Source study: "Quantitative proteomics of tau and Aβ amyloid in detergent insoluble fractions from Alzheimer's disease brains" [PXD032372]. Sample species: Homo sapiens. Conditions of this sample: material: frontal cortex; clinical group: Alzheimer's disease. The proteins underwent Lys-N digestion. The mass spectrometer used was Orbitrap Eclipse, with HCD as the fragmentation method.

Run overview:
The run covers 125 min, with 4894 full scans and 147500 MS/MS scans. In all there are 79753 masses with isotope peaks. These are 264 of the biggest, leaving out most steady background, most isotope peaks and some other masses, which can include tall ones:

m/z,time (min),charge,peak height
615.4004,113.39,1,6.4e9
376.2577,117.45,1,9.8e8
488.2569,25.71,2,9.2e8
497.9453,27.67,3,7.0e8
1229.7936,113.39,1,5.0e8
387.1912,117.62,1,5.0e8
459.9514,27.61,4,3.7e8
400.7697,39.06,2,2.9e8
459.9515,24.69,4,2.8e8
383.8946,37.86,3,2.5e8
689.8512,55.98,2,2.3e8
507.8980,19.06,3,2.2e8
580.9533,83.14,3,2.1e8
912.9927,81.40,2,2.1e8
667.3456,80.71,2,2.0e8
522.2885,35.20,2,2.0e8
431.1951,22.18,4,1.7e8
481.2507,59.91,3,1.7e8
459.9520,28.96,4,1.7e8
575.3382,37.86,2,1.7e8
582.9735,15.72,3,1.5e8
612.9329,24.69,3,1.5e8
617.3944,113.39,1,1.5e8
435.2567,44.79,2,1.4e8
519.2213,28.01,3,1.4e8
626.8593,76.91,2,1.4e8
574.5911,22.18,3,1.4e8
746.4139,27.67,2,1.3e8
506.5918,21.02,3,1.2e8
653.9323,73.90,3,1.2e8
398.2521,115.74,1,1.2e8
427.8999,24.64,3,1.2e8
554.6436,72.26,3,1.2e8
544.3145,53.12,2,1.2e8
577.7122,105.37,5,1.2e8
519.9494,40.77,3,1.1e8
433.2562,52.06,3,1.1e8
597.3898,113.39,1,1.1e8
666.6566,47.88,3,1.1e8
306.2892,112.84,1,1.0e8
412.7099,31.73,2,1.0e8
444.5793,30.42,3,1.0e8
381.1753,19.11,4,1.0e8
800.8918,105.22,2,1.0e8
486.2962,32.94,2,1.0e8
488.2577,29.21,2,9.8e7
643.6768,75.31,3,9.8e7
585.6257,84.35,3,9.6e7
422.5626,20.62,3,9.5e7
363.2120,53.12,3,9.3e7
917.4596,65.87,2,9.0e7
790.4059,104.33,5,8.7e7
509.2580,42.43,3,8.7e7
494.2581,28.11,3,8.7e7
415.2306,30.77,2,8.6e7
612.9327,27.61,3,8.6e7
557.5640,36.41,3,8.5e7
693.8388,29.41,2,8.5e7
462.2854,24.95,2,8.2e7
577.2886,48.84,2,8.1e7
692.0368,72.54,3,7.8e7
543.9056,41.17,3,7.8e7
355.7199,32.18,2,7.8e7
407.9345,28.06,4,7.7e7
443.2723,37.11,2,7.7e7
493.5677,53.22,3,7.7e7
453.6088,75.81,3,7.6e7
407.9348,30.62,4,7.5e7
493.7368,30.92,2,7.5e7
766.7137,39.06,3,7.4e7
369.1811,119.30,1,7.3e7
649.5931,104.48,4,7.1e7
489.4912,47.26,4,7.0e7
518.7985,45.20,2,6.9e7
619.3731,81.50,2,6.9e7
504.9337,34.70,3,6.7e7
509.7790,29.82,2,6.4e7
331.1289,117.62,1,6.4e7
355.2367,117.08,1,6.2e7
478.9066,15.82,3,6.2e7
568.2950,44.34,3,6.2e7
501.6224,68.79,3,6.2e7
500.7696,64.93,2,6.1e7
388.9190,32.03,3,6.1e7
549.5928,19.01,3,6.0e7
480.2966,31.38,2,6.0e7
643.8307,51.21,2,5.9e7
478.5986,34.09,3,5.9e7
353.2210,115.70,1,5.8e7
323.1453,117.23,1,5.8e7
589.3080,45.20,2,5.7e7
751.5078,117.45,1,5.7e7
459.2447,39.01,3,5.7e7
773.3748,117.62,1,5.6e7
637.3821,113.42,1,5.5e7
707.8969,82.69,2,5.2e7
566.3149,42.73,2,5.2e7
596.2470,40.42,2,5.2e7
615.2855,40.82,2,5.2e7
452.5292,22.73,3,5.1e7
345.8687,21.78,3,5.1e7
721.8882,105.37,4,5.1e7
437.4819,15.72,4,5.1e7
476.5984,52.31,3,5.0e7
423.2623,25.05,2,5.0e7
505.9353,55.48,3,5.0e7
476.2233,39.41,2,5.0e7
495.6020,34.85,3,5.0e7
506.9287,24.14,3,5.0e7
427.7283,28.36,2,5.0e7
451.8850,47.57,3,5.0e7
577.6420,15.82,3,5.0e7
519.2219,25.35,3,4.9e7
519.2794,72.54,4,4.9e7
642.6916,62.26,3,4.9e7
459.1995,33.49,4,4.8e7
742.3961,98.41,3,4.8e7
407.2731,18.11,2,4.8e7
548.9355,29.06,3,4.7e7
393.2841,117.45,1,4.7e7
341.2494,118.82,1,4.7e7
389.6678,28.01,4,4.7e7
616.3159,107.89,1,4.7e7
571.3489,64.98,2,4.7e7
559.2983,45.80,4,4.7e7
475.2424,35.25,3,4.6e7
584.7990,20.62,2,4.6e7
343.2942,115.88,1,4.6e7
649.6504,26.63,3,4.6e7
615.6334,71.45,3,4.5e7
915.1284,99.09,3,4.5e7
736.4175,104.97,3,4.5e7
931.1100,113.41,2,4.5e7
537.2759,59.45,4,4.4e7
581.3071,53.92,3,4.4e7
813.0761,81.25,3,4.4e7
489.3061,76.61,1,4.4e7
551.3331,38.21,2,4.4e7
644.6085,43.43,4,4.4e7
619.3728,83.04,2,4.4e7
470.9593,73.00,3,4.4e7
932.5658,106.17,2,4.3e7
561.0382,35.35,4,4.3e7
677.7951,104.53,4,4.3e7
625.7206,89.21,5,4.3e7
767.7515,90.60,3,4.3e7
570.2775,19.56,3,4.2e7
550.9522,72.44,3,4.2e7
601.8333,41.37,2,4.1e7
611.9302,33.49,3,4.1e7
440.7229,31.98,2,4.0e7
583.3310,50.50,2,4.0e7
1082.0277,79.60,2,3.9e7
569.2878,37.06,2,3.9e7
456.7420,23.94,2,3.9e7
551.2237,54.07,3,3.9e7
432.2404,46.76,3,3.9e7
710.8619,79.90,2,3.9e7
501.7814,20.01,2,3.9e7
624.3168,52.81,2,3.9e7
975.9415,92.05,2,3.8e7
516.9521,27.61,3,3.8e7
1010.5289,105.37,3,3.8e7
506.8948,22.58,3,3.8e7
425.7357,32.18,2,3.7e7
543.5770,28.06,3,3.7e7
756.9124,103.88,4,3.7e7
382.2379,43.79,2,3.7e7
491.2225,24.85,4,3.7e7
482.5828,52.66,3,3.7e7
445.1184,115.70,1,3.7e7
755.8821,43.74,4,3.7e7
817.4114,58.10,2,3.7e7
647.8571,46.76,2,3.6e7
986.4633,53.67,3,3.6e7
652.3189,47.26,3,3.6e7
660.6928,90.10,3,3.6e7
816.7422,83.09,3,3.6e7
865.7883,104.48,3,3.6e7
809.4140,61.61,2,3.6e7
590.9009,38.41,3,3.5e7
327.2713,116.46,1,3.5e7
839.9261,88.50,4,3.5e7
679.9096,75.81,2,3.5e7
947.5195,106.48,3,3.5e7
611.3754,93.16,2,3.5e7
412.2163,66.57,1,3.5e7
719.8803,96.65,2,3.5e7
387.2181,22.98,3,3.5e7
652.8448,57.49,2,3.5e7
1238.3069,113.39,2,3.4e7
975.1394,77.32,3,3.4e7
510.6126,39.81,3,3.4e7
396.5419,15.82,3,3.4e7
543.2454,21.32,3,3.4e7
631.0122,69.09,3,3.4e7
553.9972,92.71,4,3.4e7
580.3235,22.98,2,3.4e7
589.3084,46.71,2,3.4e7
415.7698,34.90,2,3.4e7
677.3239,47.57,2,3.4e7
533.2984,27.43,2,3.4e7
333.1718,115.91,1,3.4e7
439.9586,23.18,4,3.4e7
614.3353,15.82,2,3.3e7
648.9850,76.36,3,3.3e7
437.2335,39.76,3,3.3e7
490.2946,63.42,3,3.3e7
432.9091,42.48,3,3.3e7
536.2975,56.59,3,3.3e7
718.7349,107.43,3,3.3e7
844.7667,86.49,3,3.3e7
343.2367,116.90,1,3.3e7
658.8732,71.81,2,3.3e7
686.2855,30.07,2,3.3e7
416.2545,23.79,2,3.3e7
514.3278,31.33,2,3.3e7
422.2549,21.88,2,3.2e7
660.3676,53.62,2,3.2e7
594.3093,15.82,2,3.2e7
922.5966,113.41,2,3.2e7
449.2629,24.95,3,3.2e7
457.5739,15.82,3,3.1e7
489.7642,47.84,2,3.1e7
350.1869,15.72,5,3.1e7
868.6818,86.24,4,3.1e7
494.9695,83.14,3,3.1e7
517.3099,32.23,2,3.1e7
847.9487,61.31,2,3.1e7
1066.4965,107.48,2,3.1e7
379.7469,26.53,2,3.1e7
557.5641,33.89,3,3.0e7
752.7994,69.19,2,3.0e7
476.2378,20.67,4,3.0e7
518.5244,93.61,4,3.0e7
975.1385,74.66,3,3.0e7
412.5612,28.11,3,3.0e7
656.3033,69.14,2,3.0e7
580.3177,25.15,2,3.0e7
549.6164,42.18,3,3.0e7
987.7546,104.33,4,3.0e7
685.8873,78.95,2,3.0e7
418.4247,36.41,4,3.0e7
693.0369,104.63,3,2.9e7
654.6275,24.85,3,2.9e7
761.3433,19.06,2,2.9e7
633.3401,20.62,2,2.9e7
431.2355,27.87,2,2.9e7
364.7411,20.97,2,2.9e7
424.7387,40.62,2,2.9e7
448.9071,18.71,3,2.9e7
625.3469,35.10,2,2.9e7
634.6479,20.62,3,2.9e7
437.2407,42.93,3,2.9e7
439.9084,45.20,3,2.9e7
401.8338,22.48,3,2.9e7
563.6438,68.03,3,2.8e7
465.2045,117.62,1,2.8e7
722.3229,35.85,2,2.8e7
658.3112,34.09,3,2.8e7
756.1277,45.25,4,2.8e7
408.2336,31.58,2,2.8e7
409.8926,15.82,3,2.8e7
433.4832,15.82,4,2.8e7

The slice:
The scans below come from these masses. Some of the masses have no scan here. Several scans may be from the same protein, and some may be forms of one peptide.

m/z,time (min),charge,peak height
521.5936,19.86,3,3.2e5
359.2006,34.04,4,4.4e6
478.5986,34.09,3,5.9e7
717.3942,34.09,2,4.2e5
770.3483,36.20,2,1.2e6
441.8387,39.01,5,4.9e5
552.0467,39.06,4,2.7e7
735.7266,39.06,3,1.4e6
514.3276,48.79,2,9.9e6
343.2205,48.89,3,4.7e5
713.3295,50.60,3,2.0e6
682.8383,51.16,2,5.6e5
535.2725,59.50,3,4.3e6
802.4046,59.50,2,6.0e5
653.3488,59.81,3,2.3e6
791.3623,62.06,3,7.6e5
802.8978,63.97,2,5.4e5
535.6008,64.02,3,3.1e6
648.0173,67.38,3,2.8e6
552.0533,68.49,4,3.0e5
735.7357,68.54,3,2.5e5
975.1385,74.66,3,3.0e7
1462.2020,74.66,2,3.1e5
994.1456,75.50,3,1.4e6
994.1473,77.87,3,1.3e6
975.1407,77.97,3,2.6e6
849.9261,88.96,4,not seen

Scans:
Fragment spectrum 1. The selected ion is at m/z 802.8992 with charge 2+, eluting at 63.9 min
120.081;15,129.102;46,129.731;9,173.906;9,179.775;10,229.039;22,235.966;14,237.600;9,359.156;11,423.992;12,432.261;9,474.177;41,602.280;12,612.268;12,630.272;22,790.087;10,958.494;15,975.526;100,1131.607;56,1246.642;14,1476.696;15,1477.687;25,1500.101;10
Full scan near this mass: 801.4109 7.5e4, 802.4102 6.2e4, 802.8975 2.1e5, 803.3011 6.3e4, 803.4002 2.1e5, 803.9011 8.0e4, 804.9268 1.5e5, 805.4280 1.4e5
Peak assignments: 975.526 (y(8)); 1131.607 (y(10)); 1246.642 (y(11)); 1476.696 (y(13)); 359.156 (b(3)); 474.177 (b(4)); 630.272 (b(6)); 958.494 (y(8)-NH3); 612.268 (b(6)-H2O); 602.280 (a(6)); 120.081 (imm F); 1477.687 (y(13) 13C)
Top hit: KDDN(deam)GVPFVRTIQD
ID confidence: probable
From: Fructose-bisphosphate aldolase C (ALDOC, P09972)

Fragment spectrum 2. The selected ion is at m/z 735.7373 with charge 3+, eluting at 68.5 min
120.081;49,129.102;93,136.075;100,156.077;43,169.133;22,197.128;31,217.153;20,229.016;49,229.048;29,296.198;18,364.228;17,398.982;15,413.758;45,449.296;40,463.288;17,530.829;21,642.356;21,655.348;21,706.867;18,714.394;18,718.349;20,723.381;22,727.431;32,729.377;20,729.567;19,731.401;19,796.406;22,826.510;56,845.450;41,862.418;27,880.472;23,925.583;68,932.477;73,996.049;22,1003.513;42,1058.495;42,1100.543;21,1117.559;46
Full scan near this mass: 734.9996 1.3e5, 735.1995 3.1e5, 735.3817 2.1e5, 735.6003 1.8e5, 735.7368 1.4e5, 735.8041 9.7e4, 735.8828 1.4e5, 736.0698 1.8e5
Peak assignments: 731.401 (y(6)); 845.450 (y(7)); 932.477 (y(8)); 1003.513 (y(9)); 1117.559 (y(10)); 364.228 (b(6)++); 826.510 (b(7)); 413.758 (b(7)++); 925.583 (b(8)); 463.288 (b(8)++); 1100.543 (y(10)-NH3); 729.377 (b(13)-NH3++); 136.075 (imm Y)
Top hit: KTRIIDVVYNASNNELVRT
ID confidence: probable
From: Small ribosomal subunit protein eS8 (RPS8, P62241)

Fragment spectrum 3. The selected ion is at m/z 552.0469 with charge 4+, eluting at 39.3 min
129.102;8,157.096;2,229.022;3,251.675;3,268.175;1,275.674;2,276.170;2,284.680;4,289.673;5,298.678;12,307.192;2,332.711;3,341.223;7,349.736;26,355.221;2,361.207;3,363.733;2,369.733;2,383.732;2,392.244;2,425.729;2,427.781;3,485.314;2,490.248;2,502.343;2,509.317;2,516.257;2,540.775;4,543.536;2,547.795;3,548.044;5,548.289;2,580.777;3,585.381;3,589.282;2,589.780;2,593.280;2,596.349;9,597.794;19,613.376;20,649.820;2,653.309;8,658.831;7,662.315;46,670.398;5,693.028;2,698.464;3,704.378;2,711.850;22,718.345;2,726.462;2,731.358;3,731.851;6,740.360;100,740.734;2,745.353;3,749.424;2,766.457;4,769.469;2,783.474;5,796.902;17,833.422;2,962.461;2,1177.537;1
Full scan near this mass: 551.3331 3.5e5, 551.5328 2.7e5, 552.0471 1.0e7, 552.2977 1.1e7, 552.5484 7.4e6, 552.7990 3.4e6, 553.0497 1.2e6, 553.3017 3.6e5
Peak assignments: 361.207 (y(5)++); 425.729 (y(6)++); 490.248 (y(7)++); 540.775 (y(8)++); 597.794 (y(9)++); 662.315 (y(10)++); 711.850 (y(11)++); 740.360 (y(12)++); 796.902 (y(13)++); 693.028 (y(17)+++); 485.314 (b(4)); 613.376 (b(5)); 307.192 (b(5)++); 726.462 (b(6)); 363.733 (b(6)++); 783.474 (b(7)); 392.244 (b(7)++); 704.378 (y(5)-NH3); 833.422 (y(6)-NH3); 962.461 (y(7)-NH3); 589.282 (y(9)-NH3++); 653.309 (y(10)-H2O++); 731.358 (y(12)-H2O++); 731.851 (y(12)-NH3++); 268.175 (b(2)-NH3); 596.349 (b(5)-NH3); 298.678 (b(5)-NH3++); 355.221 (b(6)-NH3++); 766.457 (b(7)-NH3); 383.732 (b(7)-NH3++); 585.381 (a(5)); 698.464 (a(6)); 547.795 (prec-NH3++++); 129.102 (internal GV-CO); 157.096 (internal GV); 548.044 (prec-NH3++++ 13C); 548.289 (prec-NH3++++ 13C2); 589.780 (y(9)-NH3++ 13C)
Top hit: KRLSQIGVENTEENRRLY
ID confidence: confident
From: Fructose-bisphosphate aldolase C (ALDOC, P09972)

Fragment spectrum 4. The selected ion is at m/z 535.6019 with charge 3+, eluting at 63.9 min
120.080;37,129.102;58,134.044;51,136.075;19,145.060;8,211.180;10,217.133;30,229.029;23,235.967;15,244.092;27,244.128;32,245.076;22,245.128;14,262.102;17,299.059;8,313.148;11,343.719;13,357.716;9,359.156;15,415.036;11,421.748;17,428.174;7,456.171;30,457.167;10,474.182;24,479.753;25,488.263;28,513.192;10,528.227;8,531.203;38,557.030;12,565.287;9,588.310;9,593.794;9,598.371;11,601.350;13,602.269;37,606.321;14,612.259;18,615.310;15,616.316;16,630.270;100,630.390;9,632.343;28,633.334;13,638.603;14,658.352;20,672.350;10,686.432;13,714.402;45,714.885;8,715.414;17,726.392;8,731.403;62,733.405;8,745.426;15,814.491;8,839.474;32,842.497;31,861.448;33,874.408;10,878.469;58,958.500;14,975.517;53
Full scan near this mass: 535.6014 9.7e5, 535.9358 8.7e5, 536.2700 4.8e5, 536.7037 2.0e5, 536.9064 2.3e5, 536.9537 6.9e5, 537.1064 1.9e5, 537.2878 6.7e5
Same neutral mass as scan 1, at another charge and at about the same time. The peaks in common include scan 1's b(3), b(4), b(6) and y(8).
Peak assignments: 134.044 (y(1)); 262.102 (y(2)); 632.343 (y(5)); 731.403 (y(6)); 878.469 (y(7)); 975.517 (y(8)); 488.263 (y(8)++); 244.128 (b(2)); 359.156 (b(3)); 474.182 (b(4)); 531.203 (b(5)); 630.270 (b(6)); 565.287 (b(10)++); 672.350 (b(12)++); 244.092 (y(2)-H2O); 245.076 (y(2)-NH3); 615.310 (y(5)-NH3); 861.448 (y(7)-NH3); 958.500 (y(8)-NH3); 479.753 (y(8)-NH3++); 456.171 (b(4)-H2O); 513.192 (b(5)-H2O); 612.259 (b(6)-H2O); 217.133 (internal PF-CO); 245.128 (internal PF); 120.080 (imm F)
Top hit: KDDN(deam)GVPFVRTIQD
ID confidence: confident
From: Fructose-bisphosphate aldolase C (ALDOC, P09972)

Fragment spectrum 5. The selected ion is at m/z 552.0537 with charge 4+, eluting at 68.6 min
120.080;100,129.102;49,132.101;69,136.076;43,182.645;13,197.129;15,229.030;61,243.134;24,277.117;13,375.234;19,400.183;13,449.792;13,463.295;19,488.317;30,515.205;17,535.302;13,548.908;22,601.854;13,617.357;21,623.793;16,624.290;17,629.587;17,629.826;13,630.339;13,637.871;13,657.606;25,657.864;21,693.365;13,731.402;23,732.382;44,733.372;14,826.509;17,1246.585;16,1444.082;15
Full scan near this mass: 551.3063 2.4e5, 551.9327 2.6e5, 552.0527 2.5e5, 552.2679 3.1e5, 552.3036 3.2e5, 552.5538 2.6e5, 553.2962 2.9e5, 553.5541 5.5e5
Same neutral mass as scan 2, at another charge and at about the same time. Recurring here: scan 2's b(7), b(8)++ and y(6).
Peak assignments: 375.234 (y(3)); 488.317 (y(4)); 617.357 (y(5)); 731.402 (y(6)); 826.509 (b(7)); 463.295 (b(8)++); 601.854 (b(10)++); 136.076 (imm Y)
Top hit: KTRIIDVVYNASNNELVRT
ID confidence: probable
From: Small ribosomal subunit protein eS8 (RPS8, P62241)

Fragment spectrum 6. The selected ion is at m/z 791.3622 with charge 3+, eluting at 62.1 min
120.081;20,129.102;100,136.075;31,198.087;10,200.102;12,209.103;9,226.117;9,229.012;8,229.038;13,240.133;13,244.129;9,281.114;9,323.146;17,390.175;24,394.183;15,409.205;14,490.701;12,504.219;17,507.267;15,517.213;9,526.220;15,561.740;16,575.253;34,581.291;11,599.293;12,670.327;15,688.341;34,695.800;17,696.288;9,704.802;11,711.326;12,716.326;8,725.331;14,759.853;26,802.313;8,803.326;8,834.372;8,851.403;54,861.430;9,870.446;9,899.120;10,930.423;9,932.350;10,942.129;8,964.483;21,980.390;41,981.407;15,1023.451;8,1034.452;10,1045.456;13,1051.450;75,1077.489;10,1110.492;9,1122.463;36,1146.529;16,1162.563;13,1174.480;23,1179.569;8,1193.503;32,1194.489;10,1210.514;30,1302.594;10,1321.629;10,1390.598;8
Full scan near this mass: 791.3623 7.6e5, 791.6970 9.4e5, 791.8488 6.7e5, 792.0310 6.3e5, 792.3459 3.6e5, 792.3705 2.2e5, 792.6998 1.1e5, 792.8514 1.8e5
Peak assignments: 390.175 (y(3)); 504.219 (y(4)); 575.253 (y(5)); 688.341 (y(6)); 851.403 (y(7)); 964.483 (y(8)); 1179.569 (y(10)); 1321.629 (y(12)); 980.390 (b(10)); 490.701 (b(10)++); 526.220 (b(11)++); 1122.463 (b(12)); 561.740 (b(12)++); 1193.503 (b(13)); 704.802 (b(15)++); 834.372 (y(7)-NH3); 1162.563 (y(10)-NH3); 581.291 (y(10)-H2O++); 517.213 (b(11)-H2O++); 1390.598 (b(15)-H2O); 695.800 (b(15)-H2O++); 696.288 (b(15)-NH3++); 200.102 (internal AQ); 209.103 (internal HA); 323.146 (internal ANH); 394.183 (internal ANHA); 136.075 (imm Y)
Top hit: KYEGSGEDGGAAAQSLYIANHAY
ID confidence: probable
From: Fructose-bisphosphate aldolase C (ALDOC, P09972)

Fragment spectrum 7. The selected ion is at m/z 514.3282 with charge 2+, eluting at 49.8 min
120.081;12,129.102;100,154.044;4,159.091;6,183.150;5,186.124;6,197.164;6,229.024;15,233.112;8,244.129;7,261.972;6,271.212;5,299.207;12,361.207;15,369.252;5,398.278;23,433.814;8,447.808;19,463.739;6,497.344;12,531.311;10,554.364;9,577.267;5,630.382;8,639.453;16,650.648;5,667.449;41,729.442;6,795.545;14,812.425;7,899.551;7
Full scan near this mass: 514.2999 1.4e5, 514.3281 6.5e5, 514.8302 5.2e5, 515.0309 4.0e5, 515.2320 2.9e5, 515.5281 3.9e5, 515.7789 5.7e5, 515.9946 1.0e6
Peak assignments: 233.112 (y(2)); 361.207 (y(3)); 531.311 (y(5)); 630.382 (y(6)); 729.442 (y(7)); 899.551 (y(9)); 186.124 (b(2)); 299.207 (b(3)); 398.278 (b(4)); 497.344 (b(5)); 554.364 (b(6)); 667.449 (b(7)); 795.545 (b(8)); 447.808 (b(9)++); 271.212 (a(3)); 639.453 (a(7))
Top hit: KGIVVGIKVD
ID confidence: confident
From: Fructose-bisphosphate aldolase C (ALDOC, P09972)

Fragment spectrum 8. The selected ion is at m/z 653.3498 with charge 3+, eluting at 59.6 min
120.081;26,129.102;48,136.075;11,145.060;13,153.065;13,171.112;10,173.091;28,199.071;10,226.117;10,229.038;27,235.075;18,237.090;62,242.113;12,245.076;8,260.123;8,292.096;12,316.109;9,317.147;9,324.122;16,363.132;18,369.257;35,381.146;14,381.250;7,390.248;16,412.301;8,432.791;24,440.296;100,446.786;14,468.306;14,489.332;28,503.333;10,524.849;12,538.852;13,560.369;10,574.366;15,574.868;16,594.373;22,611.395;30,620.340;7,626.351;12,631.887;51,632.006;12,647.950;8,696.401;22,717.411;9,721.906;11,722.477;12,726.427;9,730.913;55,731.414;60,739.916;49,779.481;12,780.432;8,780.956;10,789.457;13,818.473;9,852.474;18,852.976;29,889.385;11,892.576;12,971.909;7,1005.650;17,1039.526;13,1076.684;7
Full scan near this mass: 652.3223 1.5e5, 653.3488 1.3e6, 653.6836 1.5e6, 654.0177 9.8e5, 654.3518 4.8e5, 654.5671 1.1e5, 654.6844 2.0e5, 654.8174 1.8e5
Peak assignments: 237.090 (y(2)); 324.122 (y(3)); 381.146 (y(4)); 369.257 (b(3)); 440.296 (b(4)); 594.373 (b(6)); 722.477 (b(7)); 779.481 (b(8)); 390.248 (b(8)++); 892.576 (b(9)); 446.786 (b(9)++); 1005.650 (b(10)); 503.333 (b(10)++); 1076.684 (b(11)); 538.852 (b(11)++); 574.366 (b(12)++); 631.887 (b(13)++); 696.401 (b(14)++); 739.916 (b(15)++); 789.457 (b(16)++); 173.091 (y(2)-CH4SO); 260.123 (y(3)-CH4SO); 317.147 (y(4)-CH4SO); 363.132 (y(4)-H2O); 889.385 (y(10)-CH4SO); 381.250 (b(8)-H2O++); 730.913 (b(15)-H2O++); 731.414 (b(15)-NH3++); 780.956 (b(16)-NH3++); 852.474 (b(18)-H2O++); 852.976 (b(18)-NH3++); 412.301 (a(4)); 145.060 (internal GS); 171.112 (internal VA); 226.117 (internal APG); 235.075 (internal SM(ox)); 245.076 (internal DE); 292.096 (internal GSM(ox)); 574.868 (b(12)++ 13C)
Top hit: RIVAPGKGILAADESVGSM(ox)A
ID confidence: confident
From: Fructose-bisphosphate aldolase C (ALDOC, P09972)

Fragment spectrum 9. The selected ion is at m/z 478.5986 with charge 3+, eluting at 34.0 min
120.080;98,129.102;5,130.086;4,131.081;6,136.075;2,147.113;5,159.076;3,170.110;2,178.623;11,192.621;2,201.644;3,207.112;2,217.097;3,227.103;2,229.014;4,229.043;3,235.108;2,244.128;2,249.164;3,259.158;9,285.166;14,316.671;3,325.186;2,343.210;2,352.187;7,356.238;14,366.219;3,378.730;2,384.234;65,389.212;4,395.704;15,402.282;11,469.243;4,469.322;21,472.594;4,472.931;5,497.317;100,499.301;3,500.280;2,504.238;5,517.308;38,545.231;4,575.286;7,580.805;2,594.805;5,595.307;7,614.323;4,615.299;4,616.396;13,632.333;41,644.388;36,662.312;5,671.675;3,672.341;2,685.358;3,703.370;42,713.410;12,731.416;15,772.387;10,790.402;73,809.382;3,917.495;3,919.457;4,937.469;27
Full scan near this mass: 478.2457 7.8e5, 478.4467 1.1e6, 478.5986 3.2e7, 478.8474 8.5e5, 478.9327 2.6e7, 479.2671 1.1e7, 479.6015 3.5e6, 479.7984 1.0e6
Peak assignments: 147.113 (y(1)); 402.282 (y(3)); 201.644 (y(3)++); 517.308 (y(4)); 259.158 (y(4)++); 632.333 (y(5)); 316.671 (y(5)++); 703.370 (y(6)); 352.187 (y(6)++); 790.402 (y(7)); 395.704 (y(7)++); 937.469 (y(8)); 469.243 (y(8)++); 285.166 (b(2)); 384.234 (b(3)); 192.621 (b(3)++); 497.317 (b(4)); 249.164 (b(4)++); 644.388 (b(5)); 731.416 (b(6)); 594.805 (b(10)++); 129.102 (y(1)-H2O); 130.086 (y(1)-NH3); 499.301 (y(4)-H2O); 500.280 (y(4)-NH3); 614.323 (y(5)-H2O); 615.299 (y(5)-NH3); 685.358 (y(6)-H2O); 772.387 (y(7)-H2O); 919.457 (y(8)-H2O); 713.410 (b(6)-H2O); 356.238 (a(3)); 469.322 (a(4)); 472.594 (prec-H2O+++); 131.081 (internal SA-CO); 159.076 (internal SA); 207.112 (internal FS-CO); 217.097 (internal FS-H2O); 235.108 (internal FS); 120.080 (imm F); 472.931 (prec-H2O+++ 13C); 595.307 (b(10)++ 13C)
Top hit: RQVLFSADDRVK
ID confidence: confident
From: Fructose-bisphosphate aldolase C (ALDOC, P09972)

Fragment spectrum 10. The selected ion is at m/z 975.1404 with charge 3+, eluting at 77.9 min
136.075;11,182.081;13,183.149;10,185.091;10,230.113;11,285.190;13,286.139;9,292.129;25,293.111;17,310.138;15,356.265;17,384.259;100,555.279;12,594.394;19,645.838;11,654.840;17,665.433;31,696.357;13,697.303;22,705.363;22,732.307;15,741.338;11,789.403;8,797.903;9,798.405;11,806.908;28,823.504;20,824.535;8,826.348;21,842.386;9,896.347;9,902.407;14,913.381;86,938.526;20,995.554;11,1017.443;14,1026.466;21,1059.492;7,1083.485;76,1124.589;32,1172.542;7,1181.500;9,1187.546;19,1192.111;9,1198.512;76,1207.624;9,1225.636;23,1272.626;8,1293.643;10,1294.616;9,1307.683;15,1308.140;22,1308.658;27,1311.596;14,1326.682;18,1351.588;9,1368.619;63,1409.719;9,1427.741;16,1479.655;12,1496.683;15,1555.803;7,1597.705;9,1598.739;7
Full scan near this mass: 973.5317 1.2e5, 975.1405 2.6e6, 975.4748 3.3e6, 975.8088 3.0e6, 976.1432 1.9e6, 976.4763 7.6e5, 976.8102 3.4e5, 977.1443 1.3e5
Peak assignments: 182.081 (y(1)); 310.138 (y(2)); 697.303 (y(5)); 826.348 (y(6)); 913.381 (y(7)); 1026.466 (y(8)); 1083.485 (y(9)); 1198.512 (y(10)); 1311.596 (y(11)); 1368.619 (y(12)); 1496.683 (y(13)); 1597.705 (y(14)); 285.190 (b(3)); 384.259 (b(4)); 594.394 (b(6)); 665.433 (b(7)); 823.504 (b(9)); 938.526 (b(10)); 995.554 (b(11)); 1124.589 (b(12)); 1225.636 (b(13)); 1326.682 (b(14)); 1427.741 (b(15)); 1555.803 (b(16)); 806.908 (b(17)++); 1192.111 (b(24)++); 292.129 (y(2)-H2O); 293.111 (y(2)-NH3); 896.347 (y(7)-NH3); 1181.500 (y(10)-NH3); 1351.588 (y(12)-NH3); 1479.655 (y(13)-NH3); 1207.624 (b(13)-H2O); 1308.658 (b(14)-H2O); 654.840 (b(14)-H2O++); 1409.719 (b(15)-H2O); 705.363 (b(15)-H2O++); 797.903 (b(17)-H2O++); 798.405 (b(17)-NH3++); 356.265 (a(4)); 230.113 (internal TQ); 286.139 (internal GLD); 555.279 (internal PLAGTD); 136.075 (imm Y)
Top hit: KGVVPLAGTDGETTTQGLDGLSERC(cam)AQY
ID confidence: confident
From: Fructose-bisphosphate aldolase C (ALDOC, P09972)

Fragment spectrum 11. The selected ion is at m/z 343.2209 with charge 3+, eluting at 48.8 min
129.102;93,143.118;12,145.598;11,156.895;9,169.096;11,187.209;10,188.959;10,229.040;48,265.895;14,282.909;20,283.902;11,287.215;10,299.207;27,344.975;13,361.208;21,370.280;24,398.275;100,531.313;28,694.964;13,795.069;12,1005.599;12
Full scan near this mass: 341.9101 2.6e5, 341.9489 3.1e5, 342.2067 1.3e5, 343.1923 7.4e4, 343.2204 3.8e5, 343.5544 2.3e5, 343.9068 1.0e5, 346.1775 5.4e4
The same neutral mass as scan 7, in a different charge state. The peaks in common include that scan's b(3), b(4), y(3) and y(5).
Peak assignments: 361.208 (y(3)); 531.313 (y(5)); 299.207 (b(3)); 398.275 (b(4)); 169.096 (b(2)-NH3); 370.280 (a(4))
Top hit: KGIVVGIKVD
ID confidence: probable
From: Fructose-bisphosphate aldolase C (ALDOC, P09972)

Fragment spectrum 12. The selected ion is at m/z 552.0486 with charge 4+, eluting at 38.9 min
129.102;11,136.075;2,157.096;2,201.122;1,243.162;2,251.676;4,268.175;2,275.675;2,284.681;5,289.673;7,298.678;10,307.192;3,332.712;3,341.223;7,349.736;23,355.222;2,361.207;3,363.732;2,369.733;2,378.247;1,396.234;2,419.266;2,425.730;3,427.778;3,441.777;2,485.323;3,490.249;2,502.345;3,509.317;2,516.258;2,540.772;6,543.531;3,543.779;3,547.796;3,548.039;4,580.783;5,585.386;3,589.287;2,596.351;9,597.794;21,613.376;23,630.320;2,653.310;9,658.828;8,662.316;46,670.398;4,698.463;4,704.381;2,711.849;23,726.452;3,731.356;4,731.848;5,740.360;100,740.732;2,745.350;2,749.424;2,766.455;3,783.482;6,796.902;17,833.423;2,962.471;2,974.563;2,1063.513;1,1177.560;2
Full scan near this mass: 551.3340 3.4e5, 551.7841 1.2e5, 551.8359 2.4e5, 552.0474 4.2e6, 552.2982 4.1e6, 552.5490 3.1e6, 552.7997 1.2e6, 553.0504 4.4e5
Same precursor as scan 3 and at about the same time. Recurring here: that scan's y(6)++, y(7)++, y(8)++, y(9)++, y(10)++, y(11)++, y(12)++ and y(13)++.
Peak assignments: 361.207 (y(5)++); 425.730 (y(6)++); 490.249 (y(7)++); 540.772 (y(8)++); 597.794 (y(9)++); 662.316 (y(10)++); 711.849 (y(11)++); 740.360 (y(12)++); 796.902 (y(13)++); 485.323 (b(4)); 243.162 (b(4)++); 613.376 (b(5)); 307.192 (b(5)++); 726.452 (b(6)); 363.732 (b(6)++); 783.482 (b(7)); 441.777 (b(8)++); 704.381 (y(5)-NH3); 833.423 (y(6)-NH3); 962.471 (y(7)-NH3); 1063.513 (y(8)-NH3); 1177.560 (y(9)-NH3); 589.287 (y(9)-NH3++); 653.310 (y(10)-H2O++); 731.356 (y(12)-H2O++); 731.848 (y(12)-NH3++); 268.175 (b(2)-NH3); 596.351 (b(5)-NH3); 298.678 (b(5)-NH3++); 355.222 (b(6)-NH3++); 766.455 (b(7)-NH3); 698.463 (a(6)); 547.796 (prec-NH3++++); 129.102 (internal GV-CO); 157.096 (internal GV); 201.122 (internal LS); 136.075 (imm Y)
Top hit: KRLSQIGVENTEENRRLY
ID confidence: confident
From: Fructose-bisphosphate aldolase C (ALDOC, P09972)

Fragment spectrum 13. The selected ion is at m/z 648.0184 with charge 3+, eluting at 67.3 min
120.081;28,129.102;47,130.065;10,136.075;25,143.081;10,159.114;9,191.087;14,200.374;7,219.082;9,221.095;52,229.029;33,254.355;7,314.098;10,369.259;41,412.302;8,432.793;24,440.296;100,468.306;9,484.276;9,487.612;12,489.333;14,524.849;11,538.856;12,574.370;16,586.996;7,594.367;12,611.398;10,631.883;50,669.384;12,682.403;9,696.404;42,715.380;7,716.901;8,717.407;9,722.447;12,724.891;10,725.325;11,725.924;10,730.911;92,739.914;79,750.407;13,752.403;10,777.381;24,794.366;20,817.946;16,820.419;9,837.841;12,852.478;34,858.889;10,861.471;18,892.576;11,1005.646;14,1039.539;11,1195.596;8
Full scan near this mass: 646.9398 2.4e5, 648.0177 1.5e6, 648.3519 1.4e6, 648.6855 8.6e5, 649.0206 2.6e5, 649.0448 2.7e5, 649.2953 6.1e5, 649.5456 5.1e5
Relative to scan 8, this peptide measures about 15.99 Da lighter. Recurring here: that scan's b(6), b(9), b(10), b(11)++, b(12)++, b(13)++, b(14)++ and b(15)++. Moved by the same mass: scan 8's y(2) to 221.095.
Peak assignments: 221.095 (y(2)); 369.259 (b(3)); 440.296 (b(4)); 594.367 (b(6)); 892.576 (b(9)); 1005.646 (b(10)); 538.856 (b(11)++); 574.370 (b(12)++); 631.883 (b(13)++); 696.404 (b(14)++); 739.914 (b(15)++); 861.471 (b(18)++); 730.911 (b(15)-H2O++); 852.478 (b(18)-H2O++); 412.302 (a(4)); 143.081 (internal AA)
Top hit: RIVAPGKGILAADESVGSMA
ID confidence: confident
From: Fructose-bisphosphate aldolase C (ALDOC, P09972)

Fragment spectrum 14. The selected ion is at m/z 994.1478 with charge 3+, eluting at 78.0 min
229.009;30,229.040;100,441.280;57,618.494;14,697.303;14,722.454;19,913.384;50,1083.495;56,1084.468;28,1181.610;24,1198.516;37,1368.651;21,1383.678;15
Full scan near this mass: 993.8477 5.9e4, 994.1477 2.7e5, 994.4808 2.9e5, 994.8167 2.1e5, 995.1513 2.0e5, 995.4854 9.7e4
Peak assignments: 697.303 (y(5)); 913.384 (y(7)); 1083.495 (y(9)); 1198.516 (y(10)); 441.280 (b(4)); 722.454 (b(7)); 1181.610 (b(12))
Top hit: (cam)-KGVVPLAGTDGETTTQGLDGLSERC(cam)AQY
ID confidence: unlikely
Alternative assignments: K(cam)GVVPLAGTDGETTTQGLDGLSERC(cam)AQY - unlikely
From: Fructose-bisphosphate aldolase C (ALDOC, P09972), if the peptide is right

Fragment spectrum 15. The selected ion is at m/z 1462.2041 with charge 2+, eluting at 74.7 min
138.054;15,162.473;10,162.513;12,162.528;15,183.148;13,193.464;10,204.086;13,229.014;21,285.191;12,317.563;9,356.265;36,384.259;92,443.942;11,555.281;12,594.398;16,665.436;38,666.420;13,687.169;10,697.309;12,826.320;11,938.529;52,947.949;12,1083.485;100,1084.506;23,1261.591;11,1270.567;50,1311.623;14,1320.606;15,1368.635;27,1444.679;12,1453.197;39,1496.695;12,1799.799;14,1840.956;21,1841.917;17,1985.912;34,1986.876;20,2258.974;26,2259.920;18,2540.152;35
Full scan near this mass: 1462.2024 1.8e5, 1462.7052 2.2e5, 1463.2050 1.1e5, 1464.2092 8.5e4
Same neutral mass as scan 10, at another charge, but 3 min earlier. Shared peaks include scan 10's b(6), b(7), b(10), y(5), y(9), y(11), y(12) and y(13).
Peak assignments: 697.309 (y(5)); 1083.485 (y(9)); 1311.623 (y(11)); 1368.635 (y(12)); 1496.695 (y(13)); 1799.799 (y(16)); 1985.912 (y(18)); 2258.974 (y(21)); 2540.152 (y(24)); 1270.567 (y(24)++); 285.191 (b(3)); 384.259 (b(4)); 594.398 (b(6)); 665.436 (b(7)); 938.529 (b(10)); 1840.956 (b(19)); 1261.591 (y(24)-H2O++); 356.265 (a(4)); 1453.197 (prec-H2O++); 555.281 (internal PLAGTD)
Top hit: KGVVPLAGTDGETTTQGLDGLSERC(cam)AQY
ID confidence: probable
From: Fructose-bisphosphate aldolase C (ALDOC, P09972)

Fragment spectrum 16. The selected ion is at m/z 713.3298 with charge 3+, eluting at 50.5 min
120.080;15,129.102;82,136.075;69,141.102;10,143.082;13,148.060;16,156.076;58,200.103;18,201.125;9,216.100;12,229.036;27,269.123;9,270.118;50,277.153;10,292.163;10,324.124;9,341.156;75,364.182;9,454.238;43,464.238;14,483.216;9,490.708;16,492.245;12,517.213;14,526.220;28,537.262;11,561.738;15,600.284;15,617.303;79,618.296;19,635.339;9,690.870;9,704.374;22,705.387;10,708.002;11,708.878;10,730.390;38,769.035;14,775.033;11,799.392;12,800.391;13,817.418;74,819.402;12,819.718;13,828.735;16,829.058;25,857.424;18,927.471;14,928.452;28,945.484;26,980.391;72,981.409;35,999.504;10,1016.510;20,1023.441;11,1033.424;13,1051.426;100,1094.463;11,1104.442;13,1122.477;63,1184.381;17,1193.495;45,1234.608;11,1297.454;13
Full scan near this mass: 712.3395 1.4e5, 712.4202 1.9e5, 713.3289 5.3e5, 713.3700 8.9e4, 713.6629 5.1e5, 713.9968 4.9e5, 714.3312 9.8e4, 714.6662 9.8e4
Relative to scan 6, this peptide measures about 234.10 Da lighter. Shared peaks include scan 6's b(10), b(10)++, b(11)++, b(12), b(12)++ and b(13). Shifted by that mass: that scan's y(3) to 156.076 (y(1) here), y(4) to 270.118 (y(2) here), y(5) to 341.156 (y(3) here), y(6) to 454.238 (y(4) here), y(7) to 617.303 (y(5) here).
Peak assignments: 156.076 (y(1)); 270.118 (y(2)); 341.156 (y(3)); 454.238 (y(4)); 617.303 (y(5)); 730.390 (y(6)); 817.418 (y(7)); 945.484 (y(8)); 1016.510 (y(9)); 292.163 (b(2)); 980.391 (b(10)); 490.708 (b(10)++); 1051.426 (b(11)); 526.220 (b(11)++); 1122.477 (b(12)); 561.738 (b(12)++); 1193.495 (b(13)); 324.124 (y(3)-NH3); 600.284 (y(5)-NH3); 800.391 (y(7)-NH3); 927.471 (y(8)-H2O); 928.452 (y(8)-NH3); 464.238 (y(8)-H2O++); 999.504 (y(9)-NH3); 1033.424 (b(11)-H2O); 517.213 (b(11)-H2O++); 1104.442 (b(12)-H2O); 1023.441 (a(11)); 143.082 (internal AA); 200.103 (internal AQ); 201.125 (internal SL); 277.153 (internal LY); 492.245 (internal QSLY); 136.075 (imm Y)
Top hit: KYEGSGEDGGAAAQSLYIANH
ID confidence: confident
From: Fructose-bisphosphate aldolase C (ALDOC, P09972)

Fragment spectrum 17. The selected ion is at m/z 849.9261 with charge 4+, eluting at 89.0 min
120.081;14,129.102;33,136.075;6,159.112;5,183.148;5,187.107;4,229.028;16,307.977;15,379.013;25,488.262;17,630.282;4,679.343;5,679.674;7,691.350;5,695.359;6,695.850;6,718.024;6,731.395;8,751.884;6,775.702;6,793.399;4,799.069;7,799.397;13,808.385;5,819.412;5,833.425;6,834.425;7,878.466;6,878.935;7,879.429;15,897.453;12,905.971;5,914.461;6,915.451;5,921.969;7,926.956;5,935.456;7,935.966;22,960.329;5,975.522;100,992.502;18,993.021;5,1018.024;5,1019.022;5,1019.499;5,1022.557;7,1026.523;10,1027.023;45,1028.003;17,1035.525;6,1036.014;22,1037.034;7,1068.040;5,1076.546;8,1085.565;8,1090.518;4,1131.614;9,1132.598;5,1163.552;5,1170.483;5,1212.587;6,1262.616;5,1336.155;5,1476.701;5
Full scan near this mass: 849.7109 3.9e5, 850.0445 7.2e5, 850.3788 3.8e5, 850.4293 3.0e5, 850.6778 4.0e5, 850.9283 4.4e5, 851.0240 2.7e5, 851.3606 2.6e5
Against scan 4, the neutral mass is about 1791.89 Da heavier. Recurring here: that scan's y(6), y(7), y(8) and y(8)++.
Peak assignments: 731.395 (y(6)); 878.466 (y(7)); 975.522 (y(8)); 488.262 (y(8)++); 1131.614 (y(10)); 1022.557 (b(9)); 695.359 (b(12)++); 751.884 (b(13)++); 833.425 (b(14)++); 897.453 (b(15)++); 1019.022 (b(17)++); 679.674 (b(17)+++); 1076.546 (b(18)++); 718.024 (b(18)+++); 793.399 (y(14)-H2O++); 120.081 (imm F); 136.075 (imm Y)
Top hit: KC(cam)IGGVIFFHETLYQKDDNGVPFVRTIQD
ID confidence: probable
From: Fructose-bisphosphate aldolase C (ALDOC, P09972)

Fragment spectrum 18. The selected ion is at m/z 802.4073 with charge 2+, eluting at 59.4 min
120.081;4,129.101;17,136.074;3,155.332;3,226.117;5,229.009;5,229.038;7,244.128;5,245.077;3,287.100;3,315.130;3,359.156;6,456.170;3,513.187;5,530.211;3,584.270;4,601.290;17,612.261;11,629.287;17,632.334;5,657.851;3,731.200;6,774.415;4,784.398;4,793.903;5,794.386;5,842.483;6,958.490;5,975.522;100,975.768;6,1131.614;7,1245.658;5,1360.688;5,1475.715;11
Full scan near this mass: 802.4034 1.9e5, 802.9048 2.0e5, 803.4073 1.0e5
Against scan 1, the neutral mass is about 0.98 Da lighter. Recurring here: that scan's b(3), y(8) and y(10). Moved by the same mass: scan 1's b(6) to 629.287, y(11) to 1245.658, y(13) to 1475.715.
Peak assignments: 632.334 (y(5)); 975.522 (y(8)); 1131.614 (y(10)); 1245.658 (y(11)); 1360.688 (y(12)); 1475.715 (y(13)); 244.128 (b(2)); 359.156 (b(3)); 530.211 (b(5)); 629.287 (b(6)); 245.077 (y(2)-NH3); 958.490 (y(8)-NH3); 226.117 (b(2)-H2O); 456.170 (b(4)-NH3); 513.187 (b(5)-NH3); 612.261 (b(6)-NH3); 601.290 (a(6)); 793.903 (prec-NH3++); 287.100 (internal DNG); 120.081 (imm F)
Top hit: KDDNGVPFVRTIQD
ID confidence: confident
From: Fructose-bisphosphate aldolase C (ALDOC, P09972)

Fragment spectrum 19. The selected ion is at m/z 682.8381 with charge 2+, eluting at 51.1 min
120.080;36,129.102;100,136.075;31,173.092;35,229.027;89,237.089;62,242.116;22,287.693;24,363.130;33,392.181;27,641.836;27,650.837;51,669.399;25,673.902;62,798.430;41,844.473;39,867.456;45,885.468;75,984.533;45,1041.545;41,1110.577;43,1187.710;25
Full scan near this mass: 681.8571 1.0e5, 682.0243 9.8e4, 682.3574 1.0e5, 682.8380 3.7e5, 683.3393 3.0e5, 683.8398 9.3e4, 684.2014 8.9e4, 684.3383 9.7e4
Peak assignments: 237.089 (y(2)); 669.399 (b(7)); 798.430 (b(8)); 885.468 (b(9)); 984.533 (b(10)); 1041.545 (b(11)); 173.092 (y(2)-CH4SO); 363.130 (y(4)-H2O); 867.456 (b(9)-H2O); 1110.577 (b(12)-H2O); 650.837 (prec-CH4SO++)
Top hit: KGILAADESVGSM(ox)A
ID confidence: probable
From: Fructose-bisphosphate aldolase C (ALDOC, P09972)

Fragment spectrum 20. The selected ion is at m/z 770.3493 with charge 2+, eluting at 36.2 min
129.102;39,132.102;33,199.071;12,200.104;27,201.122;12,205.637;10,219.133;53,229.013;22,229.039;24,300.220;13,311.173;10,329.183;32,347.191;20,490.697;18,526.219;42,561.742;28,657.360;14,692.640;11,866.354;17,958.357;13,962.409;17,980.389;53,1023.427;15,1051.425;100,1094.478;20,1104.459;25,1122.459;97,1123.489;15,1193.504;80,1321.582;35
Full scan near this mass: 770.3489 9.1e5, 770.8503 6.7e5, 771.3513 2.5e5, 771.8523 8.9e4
Compared with scan 16, the neutral mass is about 598.28 Da lighter. Shared peaks include that scan's b(10), b(10)++, b(11), b(11)++, b(12), b(12)++ and b(13). Moved by the same mass: scan 16's y(6) to 132.102 (y(1) here), y(7) to 219.133 (y(2) here), y(8) to 347.191 (y(3) here).
Peak assignments: 132.102 (y(1)); 219.133 (y(2)); 347.191 (y(3)); 866.354 (b(8)); 980.389 (b(10)); 490.697 (b(10)++); 1051.425 (b(11)); 526.219 (b(11)++); 1122.459 (b(12)); 561.742 (b(12)++); 1193.504 (b(13)); 1321.582 (b(14)); 201.122 (y(2)-H2O); 329.183 (y(3)-H2O); 1104.459 (b(12)-H2O); 1094.478 (a(12)); 200.104 (internal AQ)
Top hit: KYEGSGEDGGAAAQSL
ID confidence: probable
From: Fructose-bisphosphate aldolase C (ALDOC, P09972)

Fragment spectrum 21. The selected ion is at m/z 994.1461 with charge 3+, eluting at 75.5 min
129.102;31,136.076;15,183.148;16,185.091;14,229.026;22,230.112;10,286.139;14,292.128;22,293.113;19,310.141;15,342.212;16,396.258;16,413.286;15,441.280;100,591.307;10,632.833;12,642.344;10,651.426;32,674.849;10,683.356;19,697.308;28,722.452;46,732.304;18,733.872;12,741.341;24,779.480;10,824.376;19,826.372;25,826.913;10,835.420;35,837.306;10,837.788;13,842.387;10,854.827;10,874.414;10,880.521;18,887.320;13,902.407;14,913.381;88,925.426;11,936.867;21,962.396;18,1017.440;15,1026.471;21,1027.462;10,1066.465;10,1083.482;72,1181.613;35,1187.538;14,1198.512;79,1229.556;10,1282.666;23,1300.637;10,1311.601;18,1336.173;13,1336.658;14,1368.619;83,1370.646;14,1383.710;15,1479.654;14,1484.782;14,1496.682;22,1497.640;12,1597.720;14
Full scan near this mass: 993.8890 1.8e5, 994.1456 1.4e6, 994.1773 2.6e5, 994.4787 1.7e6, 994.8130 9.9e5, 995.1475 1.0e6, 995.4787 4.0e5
Peak assignments: 310.141 (y(2)); 697.308 (y(5)); 913.381 (y(7)); 1026.471 (y(8)); 1083.482 (y(9)); 1198.512 (y(10)); 1311.601 (y(11)); 1368.619 (y(12)); 1496.682 (y(13)); 1597.720 (y(14)); 342.212 (b(3)); 441.280 (b(4)); 651.426 (b(6)); 722.452 (b(7)); 779.480 (b(8)); 880.521 (b(9)); 1181.613 (b(12)); 591.307 (b(12)++); 1282.666 (b(13)); 1383.710 (b(14)); 1484.782 (b(15)); 835.420 (b(17)++); 1300.637 (b(25)++); 1336.173 (b(26)++); 292.128 (y(2)-H2O); 293.113 (y(2)-NH3); 1066.465 (y(9)-NH3); 1479.654 (y(13)-NH3); 632.833 (b(13)-H2O++); 683.356 (b(14)-H2O++); 733.872 (b(15)-H2O++); 826.913 (b(17)-NH3++); 413.286 (a(4)); 230.112 (internal TQ); 286.139 (internal GLD); 136.076 (imm Y)
Top hit: (cam)-KGVVPLAGTDGETTTQGLDGLSERC(cam)AQY
ID confidence: possible
Alternative assignments: K(cam)GVVPLAGTDGETTTQGLDGLSERC(cam)AQY - unlikely
From: Fructose-bisphosphate aldolase C (ALDOC, P09972), if the peptide is right

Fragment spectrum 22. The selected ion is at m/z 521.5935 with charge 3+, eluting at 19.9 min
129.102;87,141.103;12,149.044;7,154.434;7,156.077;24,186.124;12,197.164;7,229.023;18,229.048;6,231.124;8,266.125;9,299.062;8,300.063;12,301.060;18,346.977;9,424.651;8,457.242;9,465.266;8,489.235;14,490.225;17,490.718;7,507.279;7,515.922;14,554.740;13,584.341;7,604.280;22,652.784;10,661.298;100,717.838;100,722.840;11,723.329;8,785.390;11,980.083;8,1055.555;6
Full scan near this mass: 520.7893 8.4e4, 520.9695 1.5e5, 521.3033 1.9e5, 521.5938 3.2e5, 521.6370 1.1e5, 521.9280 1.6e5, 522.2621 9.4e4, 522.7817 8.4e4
Peak assignments: 490.225 (y(9)++); 554.740 (y(10)++); 604.280 (y(11)++); 661.298 (y(12)++); 717.838 (y(13)++); 584.341 (b(5)); 652.784 (y(12)-NH3++); 515.922 (prec-NH3+++)
Top hit: KLNVEGTERGSC(cam)GR
ID confidence: probable
From: Disintegrin and metalloproteinase domain-containing protein 11 (ADAM11, O75078)

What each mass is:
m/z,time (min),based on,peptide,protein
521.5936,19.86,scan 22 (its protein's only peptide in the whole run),KLNVEGTERGSC(cam)GR,ADAM11 (rests on one peptide)
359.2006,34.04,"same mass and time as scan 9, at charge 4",RQVLFSADDRVK,ALDOC
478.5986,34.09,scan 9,RQVLFSADDRVK,ALDOC
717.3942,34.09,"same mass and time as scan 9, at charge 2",RQVLFSADDRVK,ALDOC
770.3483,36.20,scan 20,KYEGSGEDGGAAAQSL,ALDOC
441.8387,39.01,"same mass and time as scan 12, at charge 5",KRLSQIGVENTEENRRLY,ALDOC
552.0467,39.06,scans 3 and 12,KRLSQIGVENTEENRRLY,ALDOC
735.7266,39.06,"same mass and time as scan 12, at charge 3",KRLSQIGVENTEENRRLY,ALDOC
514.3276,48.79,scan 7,KGIVVGIKVD,ALDOC
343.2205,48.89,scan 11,KGIVVGIKVD,ALDOC
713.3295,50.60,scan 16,KYEGSGEDGGAAAQSLYIANH,ALDOC
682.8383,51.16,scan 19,KGILAADESVGSM(ox)A,ALDOC
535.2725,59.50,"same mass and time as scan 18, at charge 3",KDDNGVPFVRTIQD,ALDOC
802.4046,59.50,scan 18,KDDNGVPFVRTIQD,ALDOC
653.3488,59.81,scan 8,RIVAPGKGILAADESVGSM(ox)A,ALDOC
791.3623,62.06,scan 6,KYEGSGEDGGAAAQSLYIANHAY,ALDOC
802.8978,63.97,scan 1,KDDN(deam)GVPFVRTIQD,ALDOC
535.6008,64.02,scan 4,KDDN(deam)GVPFVRTIQD,ALDOC
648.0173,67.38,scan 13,RIVAPGKGILAADESVGSMA,ALDOC
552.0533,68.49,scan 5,KTRIIDVVYNASNNELVRT,RPS8
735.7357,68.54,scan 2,KTRIIDVVYNASNNELVRT,RPS8
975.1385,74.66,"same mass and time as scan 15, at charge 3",KGVVPLAGTDGETTTQGLDGLSERC(cam)AQY,ALDOC
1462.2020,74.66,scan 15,KGVVPLAGTDGETTTQGLDGLSERC(cam)AQY,ALDOC
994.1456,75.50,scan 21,(cam)-KGVVPLAGTDGETTTQGLDGLSERC(cam)AQY (only a guess),"ALDOC, if the peptide is right"
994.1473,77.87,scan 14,(cam)-KGVVPLAGTDGETTTQGLDGLSERC(cam)AQY (only a guess),"ALDOC, if the peptide is right"
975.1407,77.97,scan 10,KGVVPLAGTDGETTTQGLDGLSERC(cam)AQY,ALDOC
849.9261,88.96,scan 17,KC(cam)IGGVIFFHETLYQKDDNGVPFVRTIQD,ALDOC

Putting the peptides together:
- Scans 1, 3, 4, 6, 7, 8, 9, 10, 11, 12, 13, 15, 16, 17, 18, 19 and 20: 11 peptides of Fructose-bisphosphate aldolase C (ALDOC, P09972). These scans cover residues 22-138 and 342-364 of its 364 residues. Scans 14 and 21 may belong here too.